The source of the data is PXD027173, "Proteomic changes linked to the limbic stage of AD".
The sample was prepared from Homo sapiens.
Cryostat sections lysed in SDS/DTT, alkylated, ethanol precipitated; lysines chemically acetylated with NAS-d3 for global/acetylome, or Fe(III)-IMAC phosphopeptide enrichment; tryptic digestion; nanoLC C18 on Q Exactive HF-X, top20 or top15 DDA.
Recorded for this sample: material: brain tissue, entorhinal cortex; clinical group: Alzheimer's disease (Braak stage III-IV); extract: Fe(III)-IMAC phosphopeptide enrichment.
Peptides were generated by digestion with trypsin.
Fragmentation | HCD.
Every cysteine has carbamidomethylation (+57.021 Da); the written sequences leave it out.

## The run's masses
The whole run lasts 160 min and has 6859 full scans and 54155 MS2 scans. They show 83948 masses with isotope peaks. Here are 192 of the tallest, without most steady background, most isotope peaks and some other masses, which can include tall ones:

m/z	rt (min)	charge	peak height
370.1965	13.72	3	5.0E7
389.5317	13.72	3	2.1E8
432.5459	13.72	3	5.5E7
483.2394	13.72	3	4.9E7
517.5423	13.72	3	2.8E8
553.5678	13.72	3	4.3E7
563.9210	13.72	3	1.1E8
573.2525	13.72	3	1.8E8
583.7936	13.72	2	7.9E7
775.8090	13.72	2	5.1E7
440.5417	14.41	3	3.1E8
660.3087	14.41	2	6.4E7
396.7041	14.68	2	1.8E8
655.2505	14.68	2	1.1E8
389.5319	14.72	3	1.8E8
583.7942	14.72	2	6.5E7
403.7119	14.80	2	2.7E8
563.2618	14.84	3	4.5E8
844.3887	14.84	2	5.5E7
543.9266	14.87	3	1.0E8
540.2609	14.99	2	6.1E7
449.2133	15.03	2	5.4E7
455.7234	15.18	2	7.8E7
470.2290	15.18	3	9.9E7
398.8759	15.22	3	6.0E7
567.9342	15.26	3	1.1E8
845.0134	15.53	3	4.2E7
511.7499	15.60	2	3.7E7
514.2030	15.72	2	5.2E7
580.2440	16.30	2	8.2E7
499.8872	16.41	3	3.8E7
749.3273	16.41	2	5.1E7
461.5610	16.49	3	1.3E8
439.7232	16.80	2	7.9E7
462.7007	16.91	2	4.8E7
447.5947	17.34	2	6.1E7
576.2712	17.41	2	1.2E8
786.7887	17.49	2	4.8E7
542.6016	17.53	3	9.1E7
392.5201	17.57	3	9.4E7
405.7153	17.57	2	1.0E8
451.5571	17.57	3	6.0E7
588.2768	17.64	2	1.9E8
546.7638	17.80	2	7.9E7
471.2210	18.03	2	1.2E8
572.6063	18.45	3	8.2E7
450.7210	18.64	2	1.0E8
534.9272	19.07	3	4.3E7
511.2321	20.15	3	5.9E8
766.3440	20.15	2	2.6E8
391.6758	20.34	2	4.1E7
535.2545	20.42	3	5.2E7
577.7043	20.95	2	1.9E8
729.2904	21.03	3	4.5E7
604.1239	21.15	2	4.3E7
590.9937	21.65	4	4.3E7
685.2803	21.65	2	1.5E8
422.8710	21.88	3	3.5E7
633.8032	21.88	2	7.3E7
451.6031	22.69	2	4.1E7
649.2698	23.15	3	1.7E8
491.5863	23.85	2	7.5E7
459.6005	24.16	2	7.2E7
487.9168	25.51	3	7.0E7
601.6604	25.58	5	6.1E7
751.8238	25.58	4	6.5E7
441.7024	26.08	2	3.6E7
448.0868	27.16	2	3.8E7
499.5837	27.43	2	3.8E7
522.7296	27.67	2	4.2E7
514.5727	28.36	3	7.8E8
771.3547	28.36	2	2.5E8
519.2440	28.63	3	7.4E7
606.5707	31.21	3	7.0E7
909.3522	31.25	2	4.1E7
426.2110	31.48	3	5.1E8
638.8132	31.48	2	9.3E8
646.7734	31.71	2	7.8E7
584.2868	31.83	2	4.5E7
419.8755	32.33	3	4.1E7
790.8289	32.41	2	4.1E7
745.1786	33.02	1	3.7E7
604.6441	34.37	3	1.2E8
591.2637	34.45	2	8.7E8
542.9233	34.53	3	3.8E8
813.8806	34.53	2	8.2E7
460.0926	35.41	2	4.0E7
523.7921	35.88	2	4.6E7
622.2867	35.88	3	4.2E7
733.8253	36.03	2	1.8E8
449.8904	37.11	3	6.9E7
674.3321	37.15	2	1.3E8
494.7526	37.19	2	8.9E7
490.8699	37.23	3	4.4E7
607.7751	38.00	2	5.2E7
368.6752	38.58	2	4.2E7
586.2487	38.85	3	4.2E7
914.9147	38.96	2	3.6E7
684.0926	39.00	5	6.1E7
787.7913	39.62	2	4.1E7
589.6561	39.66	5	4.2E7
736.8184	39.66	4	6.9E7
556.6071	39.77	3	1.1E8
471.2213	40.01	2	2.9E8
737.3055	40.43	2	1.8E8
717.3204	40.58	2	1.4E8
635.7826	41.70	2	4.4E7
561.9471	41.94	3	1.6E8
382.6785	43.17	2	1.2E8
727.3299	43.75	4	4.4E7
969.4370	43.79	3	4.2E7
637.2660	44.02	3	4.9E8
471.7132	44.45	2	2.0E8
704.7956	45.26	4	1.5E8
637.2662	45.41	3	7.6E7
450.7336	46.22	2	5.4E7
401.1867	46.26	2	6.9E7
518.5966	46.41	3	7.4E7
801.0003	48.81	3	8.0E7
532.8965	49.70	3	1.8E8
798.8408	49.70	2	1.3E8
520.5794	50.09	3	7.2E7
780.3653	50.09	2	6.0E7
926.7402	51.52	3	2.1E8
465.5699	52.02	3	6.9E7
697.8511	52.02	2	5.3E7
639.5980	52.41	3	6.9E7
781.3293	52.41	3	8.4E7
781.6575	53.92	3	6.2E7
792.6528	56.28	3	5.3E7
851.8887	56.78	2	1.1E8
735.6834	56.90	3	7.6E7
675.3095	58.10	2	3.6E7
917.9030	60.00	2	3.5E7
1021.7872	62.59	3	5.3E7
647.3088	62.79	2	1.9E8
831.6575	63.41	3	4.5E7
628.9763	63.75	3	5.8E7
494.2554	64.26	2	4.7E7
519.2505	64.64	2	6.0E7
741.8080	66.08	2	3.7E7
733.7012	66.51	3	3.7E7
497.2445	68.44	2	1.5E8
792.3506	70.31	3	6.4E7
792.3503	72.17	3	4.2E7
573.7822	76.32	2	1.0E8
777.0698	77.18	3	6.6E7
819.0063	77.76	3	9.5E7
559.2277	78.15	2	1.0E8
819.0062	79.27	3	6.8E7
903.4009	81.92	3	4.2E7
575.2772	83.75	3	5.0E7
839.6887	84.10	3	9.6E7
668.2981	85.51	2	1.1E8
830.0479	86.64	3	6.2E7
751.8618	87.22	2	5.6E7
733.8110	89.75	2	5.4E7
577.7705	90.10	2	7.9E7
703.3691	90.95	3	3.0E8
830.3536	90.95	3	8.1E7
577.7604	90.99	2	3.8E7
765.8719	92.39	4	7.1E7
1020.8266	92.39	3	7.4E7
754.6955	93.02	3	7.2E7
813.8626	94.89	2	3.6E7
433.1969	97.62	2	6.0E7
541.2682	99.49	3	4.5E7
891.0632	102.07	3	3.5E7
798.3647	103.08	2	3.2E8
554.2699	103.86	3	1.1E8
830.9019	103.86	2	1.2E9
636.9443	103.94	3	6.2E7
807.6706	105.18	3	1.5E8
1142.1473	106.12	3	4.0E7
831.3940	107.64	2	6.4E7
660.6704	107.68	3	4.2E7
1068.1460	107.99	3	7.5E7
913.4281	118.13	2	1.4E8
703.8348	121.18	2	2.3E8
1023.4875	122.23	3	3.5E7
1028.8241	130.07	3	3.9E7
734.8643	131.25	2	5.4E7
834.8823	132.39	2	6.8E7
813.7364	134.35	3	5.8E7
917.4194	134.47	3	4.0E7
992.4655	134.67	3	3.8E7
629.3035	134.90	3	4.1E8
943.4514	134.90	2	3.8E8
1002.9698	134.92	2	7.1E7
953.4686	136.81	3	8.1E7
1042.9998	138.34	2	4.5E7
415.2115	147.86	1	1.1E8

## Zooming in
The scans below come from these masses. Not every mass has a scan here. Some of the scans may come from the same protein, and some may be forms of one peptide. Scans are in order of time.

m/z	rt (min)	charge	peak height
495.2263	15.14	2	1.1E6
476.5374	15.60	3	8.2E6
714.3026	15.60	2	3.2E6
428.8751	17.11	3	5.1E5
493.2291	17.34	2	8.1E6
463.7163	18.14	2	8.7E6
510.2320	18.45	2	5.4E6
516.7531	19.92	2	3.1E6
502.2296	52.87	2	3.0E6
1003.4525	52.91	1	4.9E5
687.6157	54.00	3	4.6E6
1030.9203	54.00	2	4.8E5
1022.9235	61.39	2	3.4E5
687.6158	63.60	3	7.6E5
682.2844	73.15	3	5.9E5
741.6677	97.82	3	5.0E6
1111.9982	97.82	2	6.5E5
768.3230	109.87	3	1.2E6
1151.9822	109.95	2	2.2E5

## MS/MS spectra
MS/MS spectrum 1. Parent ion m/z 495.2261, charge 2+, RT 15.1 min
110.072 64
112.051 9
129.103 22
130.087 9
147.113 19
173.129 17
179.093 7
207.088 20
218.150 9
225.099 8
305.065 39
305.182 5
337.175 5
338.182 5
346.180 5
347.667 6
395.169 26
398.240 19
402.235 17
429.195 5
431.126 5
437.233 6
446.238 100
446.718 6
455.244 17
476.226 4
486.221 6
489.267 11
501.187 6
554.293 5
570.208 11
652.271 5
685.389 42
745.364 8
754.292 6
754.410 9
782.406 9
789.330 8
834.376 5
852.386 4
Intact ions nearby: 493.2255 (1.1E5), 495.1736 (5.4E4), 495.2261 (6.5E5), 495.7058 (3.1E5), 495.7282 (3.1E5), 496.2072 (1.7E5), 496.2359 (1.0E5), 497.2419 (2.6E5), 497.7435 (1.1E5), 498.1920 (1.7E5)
Peak annotations: 110.07 -> imm. H, 129.10 -> y1-H2O, 130.09 -> y1-NH3, 147.11 -> y1, 207.09 -> b2-H3PO4, 218.15 -> y2, 305.07 -> b2, 305.18 -> y3, 402.24 -> y4, 446.24 -> parent-H3PO4 2+, 486.22 -> parent-H2O 2+, 489.27 -> y5, 501.19 -> b4, 570.21 -> b5-H2O, 685.39 -> y7, 745.36 -> b8-H3PO4, 754.29 -> b7-H2O, 754.41 -> y8-H3PO4, 834.38 -> y8-H2O, 852.39 -> y8
Suggested sequence: HS[+79.9663]PVSPSAK
Confidence: high, 99%
Source protein: Ankyrin-2 (ANK2, Q01484)

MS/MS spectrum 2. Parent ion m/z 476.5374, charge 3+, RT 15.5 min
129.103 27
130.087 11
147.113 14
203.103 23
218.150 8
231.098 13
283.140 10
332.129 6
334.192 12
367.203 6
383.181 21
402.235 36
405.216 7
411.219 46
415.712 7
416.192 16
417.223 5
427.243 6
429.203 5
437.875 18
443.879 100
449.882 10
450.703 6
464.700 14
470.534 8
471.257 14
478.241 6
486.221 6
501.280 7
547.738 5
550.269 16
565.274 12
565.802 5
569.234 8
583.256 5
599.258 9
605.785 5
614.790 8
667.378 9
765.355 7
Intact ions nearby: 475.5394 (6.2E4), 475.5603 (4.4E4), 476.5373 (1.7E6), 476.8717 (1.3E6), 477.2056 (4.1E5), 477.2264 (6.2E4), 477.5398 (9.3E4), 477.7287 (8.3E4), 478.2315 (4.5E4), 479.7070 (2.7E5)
Compared with scan 1, this peptide measures about 438.15 Da heavier. The peaks in common include scan 1's y1, y2 and y4.
Peak annotations: 129.10 -> y1-H2O, 130.09 -> y1-NH3, 147.11 -> y1, 203.10 -> a2, 218.15 -> y2, 231.10 -> b2, 283.14 -> b5-H3PO4 2+, 332.13 -> b5 2+, 334.19 -> y7-H3PO4 2+, 383.18 -> y7 2+, 402.24 -> y4, 443.88 -> parent-H3PO4 3+, 464.70 -> b8-H3PO4 2+, 470.53 -> parent-H2O 3+, 471.26 -> y5-H3PO4, 478.24 -> b4-H2O, 486.22 -> y9-H3PO4 2+, 550.27 -> y10-H3PO4 2+, 565.27 -> b5-H3PO4, 569.23 -> y5, 599.26 -> y10 2+, 614.79 -> y11-H3PO4 2+, 667.38 -> y7-H3PO4, 765.36 -> y7
Suggested sequence: TEKHS[+79.9663]PVS[+79.9663]PSAK
Confidence: high, 99%
Source protein: Ankyrin-2 (ANK2, Q01484)

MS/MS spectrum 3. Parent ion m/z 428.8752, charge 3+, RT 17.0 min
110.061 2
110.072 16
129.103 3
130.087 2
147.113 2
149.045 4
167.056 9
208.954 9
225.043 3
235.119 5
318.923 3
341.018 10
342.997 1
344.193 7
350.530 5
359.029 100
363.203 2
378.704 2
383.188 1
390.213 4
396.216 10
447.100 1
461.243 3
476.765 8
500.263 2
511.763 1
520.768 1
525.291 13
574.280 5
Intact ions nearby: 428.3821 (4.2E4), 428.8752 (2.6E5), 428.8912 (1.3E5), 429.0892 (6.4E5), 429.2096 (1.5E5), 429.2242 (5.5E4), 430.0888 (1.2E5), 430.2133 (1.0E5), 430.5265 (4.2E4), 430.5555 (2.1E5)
Peak annotations: 110.07 -> imm. H, 129.10 -> y1-H2O, 130.09 -> y1-NH3, 147.11 -> y1, 235.12 -> b2, 344.19 -> y6 2+, 378.70 -> y7-H3PO4 2+, 383.19 -> y10 3+, 396.22 -> parent-H3PO4 3+, 476.77 -> y9-H3PO4 2+, 500.26 -> b5-H3PO4, 520.77 -> b10-H3PO4 2+, 525.29 -> y10-H3PO4 2+, 574.28 -> y10 2+
Suggested sequence: HPPVS[+79.9663]PGRTEK
Confidence: high, 99%
Source protein: Ankyrin-2 (ANK2, Q01484)

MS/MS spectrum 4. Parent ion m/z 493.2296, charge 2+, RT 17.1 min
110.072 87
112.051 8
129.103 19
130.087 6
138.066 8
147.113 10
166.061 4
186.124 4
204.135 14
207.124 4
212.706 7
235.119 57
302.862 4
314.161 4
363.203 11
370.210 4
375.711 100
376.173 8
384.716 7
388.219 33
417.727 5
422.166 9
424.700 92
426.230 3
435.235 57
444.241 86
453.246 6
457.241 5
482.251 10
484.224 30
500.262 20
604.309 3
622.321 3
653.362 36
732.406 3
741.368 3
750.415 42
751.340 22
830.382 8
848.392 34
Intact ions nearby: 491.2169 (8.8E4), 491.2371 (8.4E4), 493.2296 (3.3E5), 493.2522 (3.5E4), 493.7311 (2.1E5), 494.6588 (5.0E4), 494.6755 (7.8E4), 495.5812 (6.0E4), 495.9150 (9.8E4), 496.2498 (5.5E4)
Peak annotations: 110.07 -> imm. H, 129.10 -> y1-H2O, 130.09 -> y1-NH3, 147.11 -> y1, 186.12 -> y2-H2O, 204.14 -> y2, 207.12 -> a2, 235.12 -> b2, 314.16 -> b3-H2O, 370.21 -> y4-H2O, 375.71 -> y8-H3PO4 2+, 376.17 -> y7 2+, 388.22 -> y4, 424.70 -> y8 2+, 444.24 -> parent-H3PO4 2+, 457.24 -> y5-H3PO4, 484.22 -> parent-H2O 2+, 500.26 -> b5-H3PO4, 653.36 -> y7-H3PO4, 741.37 -> b8-H3PO4, 750.42 -> y8-H3PO4, 751.34 -> y7, 830.38 -> y8-H2O, 848.39 -> y8
Suggested sequence: HPPVS[+79.9663]PSGK
Confidence: high, 99%
Source protein: Ankyrin-2 (ANK2, Q01484)

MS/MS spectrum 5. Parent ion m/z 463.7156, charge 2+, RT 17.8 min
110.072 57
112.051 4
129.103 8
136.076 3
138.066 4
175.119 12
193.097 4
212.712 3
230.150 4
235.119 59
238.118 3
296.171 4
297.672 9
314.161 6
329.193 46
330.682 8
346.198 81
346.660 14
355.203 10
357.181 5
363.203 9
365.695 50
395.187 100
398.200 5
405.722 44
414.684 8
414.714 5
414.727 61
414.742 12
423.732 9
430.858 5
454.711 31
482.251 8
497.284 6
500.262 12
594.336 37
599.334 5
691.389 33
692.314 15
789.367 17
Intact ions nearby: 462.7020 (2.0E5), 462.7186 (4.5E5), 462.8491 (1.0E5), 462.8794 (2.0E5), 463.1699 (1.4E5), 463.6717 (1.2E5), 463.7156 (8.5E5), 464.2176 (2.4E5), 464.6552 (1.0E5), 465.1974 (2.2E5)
Peak annotations: 110.07 -> imm. H, 175.12 -> y1, 235.12 -> b2, 297.67 -> y6-H3PO4 2+, 314.16 -> b3-H2O, 329.19 -> y3, 346.20 -> y7-H3PO4 2+, 346.66 -> y6 2+, 395.19 -> y7 2+, 414.73 -> parent-H3PO4 2+, 454.71 -> parent-H2O 2+, 497.28 -> y5-H3PO4, 500.26 -> b5-H3PO4, 594.34 -> y6-H3PO4, 691.39 -> y7-H3PO4, 692.31 -> y6, 789.37 -> y7
Suggested sequence: HPPVS[+79.9663]PGR
Confidence: high, 99%
Source protein: Ankyrin-2 (ANK2, Q01484)

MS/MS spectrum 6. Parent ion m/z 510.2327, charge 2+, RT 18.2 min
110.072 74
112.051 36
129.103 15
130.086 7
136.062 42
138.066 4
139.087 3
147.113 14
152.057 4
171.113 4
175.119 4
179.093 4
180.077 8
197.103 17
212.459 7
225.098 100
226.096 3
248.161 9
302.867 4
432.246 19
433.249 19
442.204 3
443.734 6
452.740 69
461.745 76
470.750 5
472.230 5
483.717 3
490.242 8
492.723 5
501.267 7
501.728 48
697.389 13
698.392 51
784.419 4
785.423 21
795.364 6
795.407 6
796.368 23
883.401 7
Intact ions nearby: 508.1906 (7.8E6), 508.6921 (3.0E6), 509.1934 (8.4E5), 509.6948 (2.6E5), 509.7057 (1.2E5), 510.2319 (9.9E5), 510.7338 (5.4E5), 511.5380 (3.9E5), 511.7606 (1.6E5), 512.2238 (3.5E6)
Peak annotations: 110.07 -> imm. H, 129.10 -> y1-H2O, 130.09 -> y1-NH3, 147.11 -> y1, 197.10 -> a2, 225.10 -> b2, 248.16 -> y2, 432.25 -> y4, 490.24 -> b5-H3PO4, 501.27 -> y5-H3PO4, 697.39 -> y7-H3PO4, 784.42 -> y8-H3PO4, 795.36 -> y7
Suggested sequence: HSPVS[+79.9663]PSTK
Confidence: high, 99%
Source protein: Ankyrin-2 (ANK2, Q01484)

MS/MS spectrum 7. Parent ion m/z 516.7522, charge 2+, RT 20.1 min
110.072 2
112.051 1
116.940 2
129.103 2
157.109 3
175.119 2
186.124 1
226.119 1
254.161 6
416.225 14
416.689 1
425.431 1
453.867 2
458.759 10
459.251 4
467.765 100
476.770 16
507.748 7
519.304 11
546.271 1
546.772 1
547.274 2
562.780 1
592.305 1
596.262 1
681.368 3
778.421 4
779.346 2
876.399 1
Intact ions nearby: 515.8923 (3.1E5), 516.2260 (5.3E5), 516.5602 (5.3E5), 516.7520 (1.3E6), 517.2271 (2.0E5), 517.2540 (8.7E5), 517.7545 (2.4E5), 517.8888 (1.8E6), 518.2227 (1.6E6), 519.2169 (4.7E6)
Peak annotations: 157.11 -> y1-H2O, 175.12 -> y1, 254.16 -> b2, 416.23 -> y4, 467.77 -> parent-H3PO4 2+, 507.75 -> parent-H2O 2+, 519.30 -> b5-H3PO4, 681.37 -> y7-H3PO4, 778.42 -> y8-H3PO4, 779.35 -> y7, 876.40 -> y8
Suggested sequence: RPPVS[+79.9663]PSGR
Confidence: high, 99%
Source protein: Ankyrin-2 (ANK2, Q01484)

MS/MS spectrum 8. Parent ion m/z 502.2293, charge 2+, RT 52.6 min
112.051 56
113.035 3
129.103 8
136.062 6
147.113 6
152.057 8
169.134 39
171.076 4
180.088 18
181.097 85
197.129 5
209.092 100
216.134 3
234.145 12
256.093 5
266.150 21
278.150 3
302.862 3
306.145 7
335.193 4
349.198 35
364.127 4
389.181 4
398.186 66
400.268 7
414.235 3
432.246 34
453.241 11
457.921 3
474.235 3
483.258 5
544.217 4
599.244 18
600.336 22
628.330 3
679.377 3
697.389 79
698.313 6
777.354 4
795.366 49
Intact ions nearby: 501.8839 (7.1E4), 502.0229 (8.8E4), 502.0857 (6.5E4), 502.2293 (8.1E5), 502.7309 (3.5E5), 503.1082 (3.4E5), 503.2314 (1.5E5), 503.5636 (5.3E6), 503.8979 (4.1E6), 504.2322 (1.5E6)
Peak annotations: 129.10 -> y1-H2O, 147.11 -> y1, 169.13 -> internal-PV-CO, 181.10 -> a2, 197.13 -> internal-PV, 209.09 -> b2, 216.13 -> y2-H2O, 234.15 -> y2, 278.15 -> a3, 306.15 -> b3, 335.19 -> y3, 349.20 -> y7-H3PO4 2+, 364.13 -> internal-PVS[+79.9663], 389.18 -> y7-H2O 2+, 398.19 -> y7 2+, 414.24 -> y4-H2O, 432.25 -> y4, 453.24 -> parent-H3PO4 2+, 474.24 -> b5-H3PO4, 599.24 -> y5, 600.34 -> y6-H3PO4, 697.39 -> y7-H3PO4, 698.31 -> y6, 777.35 -> y7-H2O, 795.37 -> y7
Suggested sequence: [-17.0265]-QPPVS[+79.9663]PTSK
Confidence: high, 99%
Source protein: Ankyrin-2 (ANK2, Q01484)

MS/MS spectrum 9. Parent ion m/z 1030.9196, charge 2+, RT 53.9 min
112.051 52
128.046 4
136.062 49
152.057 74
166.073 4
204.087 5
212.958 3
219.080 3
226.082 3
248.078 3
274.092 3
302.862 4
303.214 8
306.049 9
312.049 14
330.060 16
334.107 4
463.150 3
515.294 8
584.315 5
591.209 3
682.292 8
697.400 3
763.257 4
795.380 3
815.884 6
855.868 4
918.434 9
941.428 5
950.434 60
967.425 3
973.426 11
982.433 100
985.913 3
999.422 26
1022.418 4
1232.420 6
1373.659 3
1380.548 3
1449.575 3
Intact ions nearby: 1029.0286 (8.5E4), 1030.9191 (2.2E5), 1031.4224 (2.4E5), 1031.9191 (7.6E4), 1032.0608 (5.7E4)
Peak annotations: 219.08 -> b2, 303.21 -> y2, 334.11 -> b3, 463.15 -> b4, 515.29 -> y4, 584.32 -> y5-H3PO4, 591.21 -> b5, 682.29 -> y5, 697.40 -> y6-H3PO4, 763.26 -> b7, 795.38 -> y6
Suggested sequence: M[+15.9949]ADEQGDM[+15.9949]DLQIS[+79.9663]PDRK
Confidence: fairly high, 90%
Source protein: Ankyrin-2 (ANK2, Q01484)

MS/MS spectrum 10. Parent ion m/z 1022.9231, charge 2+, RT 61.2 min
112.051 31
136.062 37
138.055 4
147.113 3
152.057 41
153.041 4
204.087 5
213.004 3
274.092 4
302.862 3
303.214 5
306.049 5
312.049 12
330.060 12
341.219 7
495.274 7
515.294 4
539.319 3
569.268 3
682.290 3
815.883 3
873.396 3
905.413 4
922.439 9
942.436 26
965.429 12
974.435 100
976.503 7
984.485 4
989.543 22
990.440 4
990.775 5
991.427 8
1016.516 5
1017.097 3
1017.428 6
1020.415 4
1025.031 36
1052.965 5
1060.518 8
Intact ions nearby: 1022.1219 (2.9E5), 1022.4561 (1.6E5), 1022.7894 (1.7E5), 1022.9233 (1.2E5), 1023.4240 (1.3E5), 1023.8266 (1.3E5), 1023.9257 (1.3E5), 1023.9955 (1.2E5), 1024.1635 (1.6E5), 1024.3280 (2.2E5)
Against scan 9, this peptide measures about 15.99 Da lighter. The peaks in common include scan 9's y2, y4 and y5.
Peak annotations: 147.11 -> y1, 303.21 -> y2, 515.29 -> y4, 682.29 -> y5, 905.41 -> y7-H2O
Suggested sequence: MADEQGDM[+15.9949]DLQIS[+79.9663]PDRK
Confidence: medium, 70%
Other possibilities: M[+15.9949]ADEQGDMDLQIS[+79.9663]PDRK, very low, 20%
Source protein: Ankyrin-2 (ANK2, Q01484)

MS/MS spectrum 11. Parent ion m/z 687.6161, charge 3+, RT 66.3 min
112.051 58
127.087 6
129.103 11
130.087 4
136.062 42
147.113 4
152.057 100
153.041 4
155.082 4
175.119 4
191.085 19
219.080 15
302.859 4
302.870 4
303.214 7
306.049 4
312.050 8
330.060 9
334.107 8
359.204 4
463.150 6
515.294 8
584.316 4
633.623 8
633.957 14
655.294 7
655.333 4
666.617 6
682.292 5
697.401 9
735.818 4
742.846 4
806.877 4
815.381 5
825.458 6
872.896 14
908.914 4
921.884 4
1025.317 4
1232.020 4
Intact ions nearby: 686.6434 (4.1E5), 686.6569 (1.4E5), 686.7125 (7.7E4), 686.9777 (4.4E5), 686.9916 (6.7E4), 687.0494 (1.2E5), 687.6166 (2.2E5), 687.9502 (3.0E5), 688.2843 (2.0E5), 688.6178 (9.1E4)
The same neutral mass as scan 9, at another charge, but 12 min later. Recurring here: scan 9's b2, b3, b4, y2, y4 and y5.
Peak annotations: 129.10 -> y1-H2O, 130.09 -> y1-NH3, 147.11 -> y1, 155.08 -> b2-CH4SO, 191.09 -> a2, 219.08 -> b2, 303.21 -> y2, 334.11 -> b3, 463.15 -> b4, 515.29 -> y4, 584.32 -> y5-H3PO4, 682.29 -> y5, 697.40 -> y6-H3PO4, 735.82 -> y12 2+, 815.38 -> y14-H3PO4 2+, 825.46 -> y7-H3PO4, 872.90 -> y15-H3PO4 2+, 921.88 -> y15 2+, 1025.32 -> b9
Suggested sequence: M[+15.9949]ADEQGDM[+15.9949]DLQIS[+79.9663]PDRK
Confidence: high, 99%
Source protein: Ankyrin-2 (ANK2, Q01484)

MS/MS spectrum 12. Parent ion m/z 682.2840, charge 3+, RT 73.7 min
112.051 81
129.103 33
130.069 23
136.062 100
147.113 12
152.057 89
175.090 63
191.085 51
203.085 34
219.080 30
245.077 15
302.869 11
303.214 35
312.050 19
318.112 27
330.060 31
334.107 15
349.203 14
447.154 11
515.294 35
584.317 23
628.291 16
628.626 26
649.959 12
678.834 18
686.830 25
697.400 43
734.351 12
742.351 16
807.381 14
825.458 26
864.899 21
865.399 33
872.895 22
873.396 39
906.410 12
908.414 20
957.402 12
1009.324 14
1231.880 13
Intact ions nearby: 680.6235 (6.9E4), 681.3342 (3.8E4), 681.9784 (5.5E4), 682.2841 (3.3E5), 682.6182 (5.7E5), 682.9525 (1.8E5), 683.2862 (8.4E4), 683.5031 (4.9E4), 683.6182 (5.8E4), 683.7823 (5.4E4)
Compared with scan 9, the neutral mass is about 15.99 Da lighter. Shared peaks include scan 9's y2 and y4. Shifted by that mass: that scan's b2 to 203.09, b3 to 318.11, b4 to 447.15.
Peak annotations: 129.10 -> y1-H2O, 147.11 -> y1, 175.09 -> a2, 203.09 -> b2, 303.21 -> y2, 318.11 -> b3, 349.20 -> y6-H3PO4 2+, 447.15 -> b4, 515.29 -> y4, 584.32 -> y5-H3PO4, 686.83 -> y12-H3PO4 2+, 697.40 -> y6-H3PO4, 825.46 -> y7-H3PO4, 872.90 -> y15-H3PO4 2+, 873.40 -> y15-H3PO4 2+ 13C, 906.41 -> y7-NH3, 908.41 -> y16-H3PO4 2+, 957.40 -> y16 2+, 1009.32 -> b9
Suggested sequence: MADEQGDM[+15.9949]DLQIS[+79.9663]PDRK
Confidence: high, 99%
Source protein: Ankyrin-2 (ANK2, Q01484)

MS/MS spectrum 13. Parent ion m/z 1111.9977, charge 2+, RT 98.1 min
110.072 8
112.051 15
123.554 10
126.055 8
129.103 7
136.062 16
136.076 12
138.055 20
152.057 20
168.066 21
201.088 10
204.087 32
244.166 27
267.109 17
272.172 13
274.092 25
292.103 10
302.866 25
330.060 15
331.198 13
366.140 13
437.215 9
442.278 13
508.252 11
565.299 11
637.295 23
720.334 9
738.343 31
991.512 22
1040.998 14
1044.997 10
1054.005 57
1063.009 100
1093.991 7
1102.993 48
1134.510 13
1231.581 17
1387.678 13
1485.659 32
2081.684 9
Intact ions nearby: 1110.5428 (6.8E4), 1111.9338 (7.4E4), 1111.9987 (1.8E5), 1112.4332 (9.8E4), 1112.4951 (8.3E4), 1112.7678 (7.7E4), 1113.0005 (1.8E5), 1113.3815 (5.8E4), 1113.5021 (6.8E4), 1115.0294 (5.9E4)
Peak annotations: 110.07 -> imm. H, 129.10 -> y1-H2O, 201.09 -> internal-AE, 244.17 -> y2, 267.11 -> b2, 331.20 -> y3, 437.22 -> b4, 508.25 -> b5, 565.30 -> y5, 637.30 -> b6, 720.33 -> b7-H2O, 738.34 -> b7, 991.51 -> y9, 1063.01 -> parent-H3PO4 2+, 1102.99 -> parent-H2O 2+, 1134.51 -> b11-H3PO4, 1387.68 -> y13-H3PO4, 1485.66 -> y13
Suggested sequence: HEGLAETPETS[+79.9663]PESLSFSPK
Confidence: fairly high, 90%
Other possibilities: HEGLAETPET[+79.9663]SPESLSFSPK, very low, 10%
Source protein: Ankyrin-2 (ANK2, Q01484)

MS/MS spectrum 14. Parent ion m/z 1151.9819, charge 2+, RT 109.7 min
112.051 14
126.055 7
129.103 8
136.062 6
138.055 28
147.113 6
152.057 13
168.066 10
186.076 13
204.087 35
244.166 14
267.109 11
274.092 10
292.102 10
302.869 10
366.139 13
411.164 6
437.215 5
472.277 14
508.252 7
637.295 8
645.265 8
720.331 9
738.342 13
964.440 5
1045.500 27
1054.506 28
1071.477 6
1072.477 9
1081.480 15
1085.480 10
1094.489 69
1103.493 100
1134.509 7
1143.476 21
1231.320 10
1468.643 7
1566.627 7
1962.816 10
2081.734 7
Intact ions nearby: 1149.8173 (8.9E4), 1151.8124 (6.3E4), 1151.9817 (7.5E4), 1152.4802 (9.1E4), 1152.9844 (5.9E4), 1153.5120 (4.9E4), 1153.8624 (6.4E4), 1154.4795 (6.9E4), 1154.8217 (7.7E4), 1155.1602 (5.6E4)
Against scan 13, this peptide measures about 79.97 Da heavier. Recurring here: that scan's b2, b4, b5, b6, b7 and y2. Moved by the same mass: that scan's y3 to 411.16, y5 to 645.27, y9 to 1071.48.
Peak annotations: 129.10 -> y1-H2O, 147.11 -> y1, 244.17 -> y2, 267.11 -> b2, 411.16 -> y3, 437.22 -> b4, 508.25 -> b5, 637.30 -> b6, 645.27 -> y5, 720.33 -> b7-H2O, 738.34 -> b7, 964.44 -> b9, 1071.48 -> y9, 1134.51 -> b11-H3PO4, 1143.48 -> parent-NH3 2+, 1962.82 -> y17-NH3
Suggested sequence: HEGLAETPETS[+79.9663]PESLSFS[+79.9663]PK
Confidence: medium, 80%
Other possibilities: HEGLAETPET[+79.9663]SPESLSFS[+79.9663]PK, very low, 10%
Source protein: Ankyrin-2 (ANK2, Q01484)

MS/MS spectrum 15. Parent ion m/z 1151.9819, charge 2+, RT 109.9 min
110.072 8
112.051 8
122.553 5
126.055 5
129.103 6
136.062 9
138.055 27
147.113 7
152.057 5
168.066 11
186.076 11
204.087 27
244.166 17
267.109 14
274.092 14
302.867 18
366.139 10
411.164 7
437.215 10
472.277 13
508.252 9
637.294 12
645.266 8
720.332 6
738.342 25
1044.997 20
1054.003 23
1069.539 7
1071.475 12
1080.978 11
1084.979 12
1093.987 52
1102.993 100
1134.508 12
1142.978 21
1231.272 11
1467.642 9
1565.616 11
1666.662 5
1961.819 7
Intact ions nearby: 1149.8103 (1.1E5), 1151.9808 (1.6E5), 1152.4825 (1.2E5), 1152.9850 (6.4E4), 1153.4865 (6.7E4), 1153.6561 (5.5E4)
Relative to scan 13, the neutral mass is about 79.97 Da heavier. The peaks in common include scan 13's b2, b4, b5, b6, b7 and y2. Shifted by that mass: scan 13's y3 to 411.16, y5 to 645.27, y9 to 1071.48, y13 to 1565.62.
Peak annotations: 110.07 -> imm. H, 129.10 -> y1-H2O, 147.11 -> y1, 244.17 -> y2, 267.11 -> b2, 411.16 -> y3, 437.22 -> b4, 508.25 -> b5, 637.29 -> b6, 645.27 -> y5, 720.33 -> b7-H2O, 738.34 -> b7, 1071.48 -> y9, 1102.99 -> parent-H3PO4 2+, 1134.51 -> b11-H3PO4, 1142.98 -> parent-H2O 2+, 1467.64 -> y13-H3PO4, 1565.62 -> y13, 1666.66 -> y14, 1961.82 -> b18-H3PO4
Suggested sequence: HEGLAETPETS[+79.9663]PESLSFS[+79.9663]PK
Confidence: fairly high, 85%
Other possibilities: HEGLAETPET[+79.9663]SPESLSFS[+79.9663]PK, very low, 10%
Source protein: Ankyrin-2 (ANK2, Q01484)

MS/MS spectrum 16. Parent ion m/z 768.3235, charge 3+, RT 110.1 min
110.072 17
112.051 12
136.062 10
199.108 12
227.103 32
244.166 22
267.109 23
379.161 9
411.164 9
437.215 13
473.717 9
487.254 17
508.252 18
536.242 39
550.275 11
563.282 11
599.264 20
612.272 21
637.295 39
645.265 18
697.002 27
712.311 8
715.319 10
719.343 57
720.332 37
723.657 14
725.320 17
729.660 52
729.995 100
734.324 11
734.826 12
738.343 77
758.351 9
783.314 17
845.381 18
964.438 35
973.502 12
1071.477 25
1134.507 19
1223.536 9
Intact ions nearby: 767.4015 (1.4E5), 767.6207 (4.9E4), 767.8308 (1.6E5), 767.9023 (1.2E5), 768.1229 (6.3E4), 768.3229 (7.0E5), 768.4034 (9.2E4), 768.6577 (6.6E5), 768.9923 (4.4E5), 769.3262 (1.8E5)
Same neutral mass as scan 15, at another charge and at about the same time. The peaks in common include that scan's b4, b5, b6, b7, y2, y3, y5 and y9.
Peak annotations: 110.07 -> imm. H, 199.11 -> internal-TP, 227.10 -> internal-PE, 244.17 -> y2, 267.11 -> b2, 411.16 -> y3, 437.22 -> b4, 473.72 -> b9-H2O 2+, 487.25 -> y9-H3PO4 2+, 508.25 -> b5, 536.24 -> y9 2+, 637.30 -> b6, 645.27 -> y5, 720.33 -> b7-H2O, 734.32 -> y13-H3PO4 2+, 734.83 -> y13-H3PO4 2+ 13C, 738.34 -> b7, 758.35 -> y6, 783.31 -> y13 2+, 845.38 -> y7, 964.44 -> b9, 973.50 -> y9-H3PO4, 1071.48 -> y9, 1134.51 -> b11-H3PO4
Suggested sequence: HEGLAETPETS[+79.9663]PESLSFS[+79.9663]PK
Confidence: medium, 75%
Other possibilities: HEGLAETPET[+79.9663]SPESLSFS[+79.9663]PK, very low, 20%
Source protein: Ankyrin-2 (ANK2, Q01484)

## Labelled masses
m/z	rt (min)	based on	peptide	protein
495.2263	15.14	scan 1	HS[+79.9663]PVSPSAK	ANK2
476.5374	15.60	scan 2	TEKHS[+79.9663]PVS[+79.9663]PSAK	ANK2
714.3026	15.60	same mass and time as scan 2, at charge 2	TEKHS[+79.9663]PVS[+79.9663]PSAK	ANK2
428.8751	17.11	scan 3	HPPVS[+79.9663]PGRTEK	ANK2
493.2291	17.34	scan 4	HPPVS[+79.9663]PSGK	ANK2
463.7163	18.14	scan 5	HPPVS[+79.9663]PGR	ANK2
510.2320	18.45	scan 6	HSPVS[+79.9663]PSTK	ANK2
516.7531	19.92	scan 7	RPPVS[+79.9663]PSGR	ANK2
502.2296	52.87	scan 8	[-17.0265]-QPPVS[+79.9663]PTSK	ANK2
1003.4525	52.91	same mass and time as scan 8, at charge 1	[-17.0265]-QPPVS[+79.9663]PTSK	ANK2
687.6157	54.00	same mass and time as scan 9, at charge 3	M[+15.9949]ADEQGDM[+15.9949]DLQIS[+79.9663]PDRK	ANK2
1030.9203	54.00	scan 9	M[+15.9949]ADEQGDM[+15.9949]DLQIS[+79.9663]PDRK	ANK2
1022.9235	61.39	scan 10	MADEQGDM[+15.9949]DLQIS[+79.9663]PDRK (site uncertain)	ANK2
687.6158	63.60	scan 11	M[+15.9949]ADEQGDM[+15.9949]DLQIS[+79.9663]PDRK	ANK2
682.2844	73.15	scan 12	MADEQGDM[+15.9949]DLQIS[+79.9663]PDRK	ANK2
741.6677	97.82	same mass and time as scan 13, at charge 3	HEGLAETPETS[+79.9663]PESLSFSPK (site uncertain)	ANK2
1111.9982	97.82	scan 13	HEGLAETPETS[+79.9663]PESLSFSPK (site uncertain)	ANK2
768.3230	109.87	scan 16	HEGLAETPETS[+79.9663]PESLSFS[+79.9663]PK (site uncertain)	ANK2
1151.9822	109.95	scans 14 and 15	HEGLAETPETS[+79.9663]PESLSFS[+79.9663]PK (site uncertain)	ANK2

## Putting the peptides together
- Scans 1, 2, 3, 4, 5, 6, 7, 8, 9, 10, 11, 12, 13, 14, 15 and 16: 10 peptides of Ankyrin-2 (ANK2, Q01484). These scans cover residues 1851-1862, 1878-1886, 1901-1909, 1913-1921, 1925-1935, 1972-1980, 2115-2131 and 2233-2252 of its 3957 residues.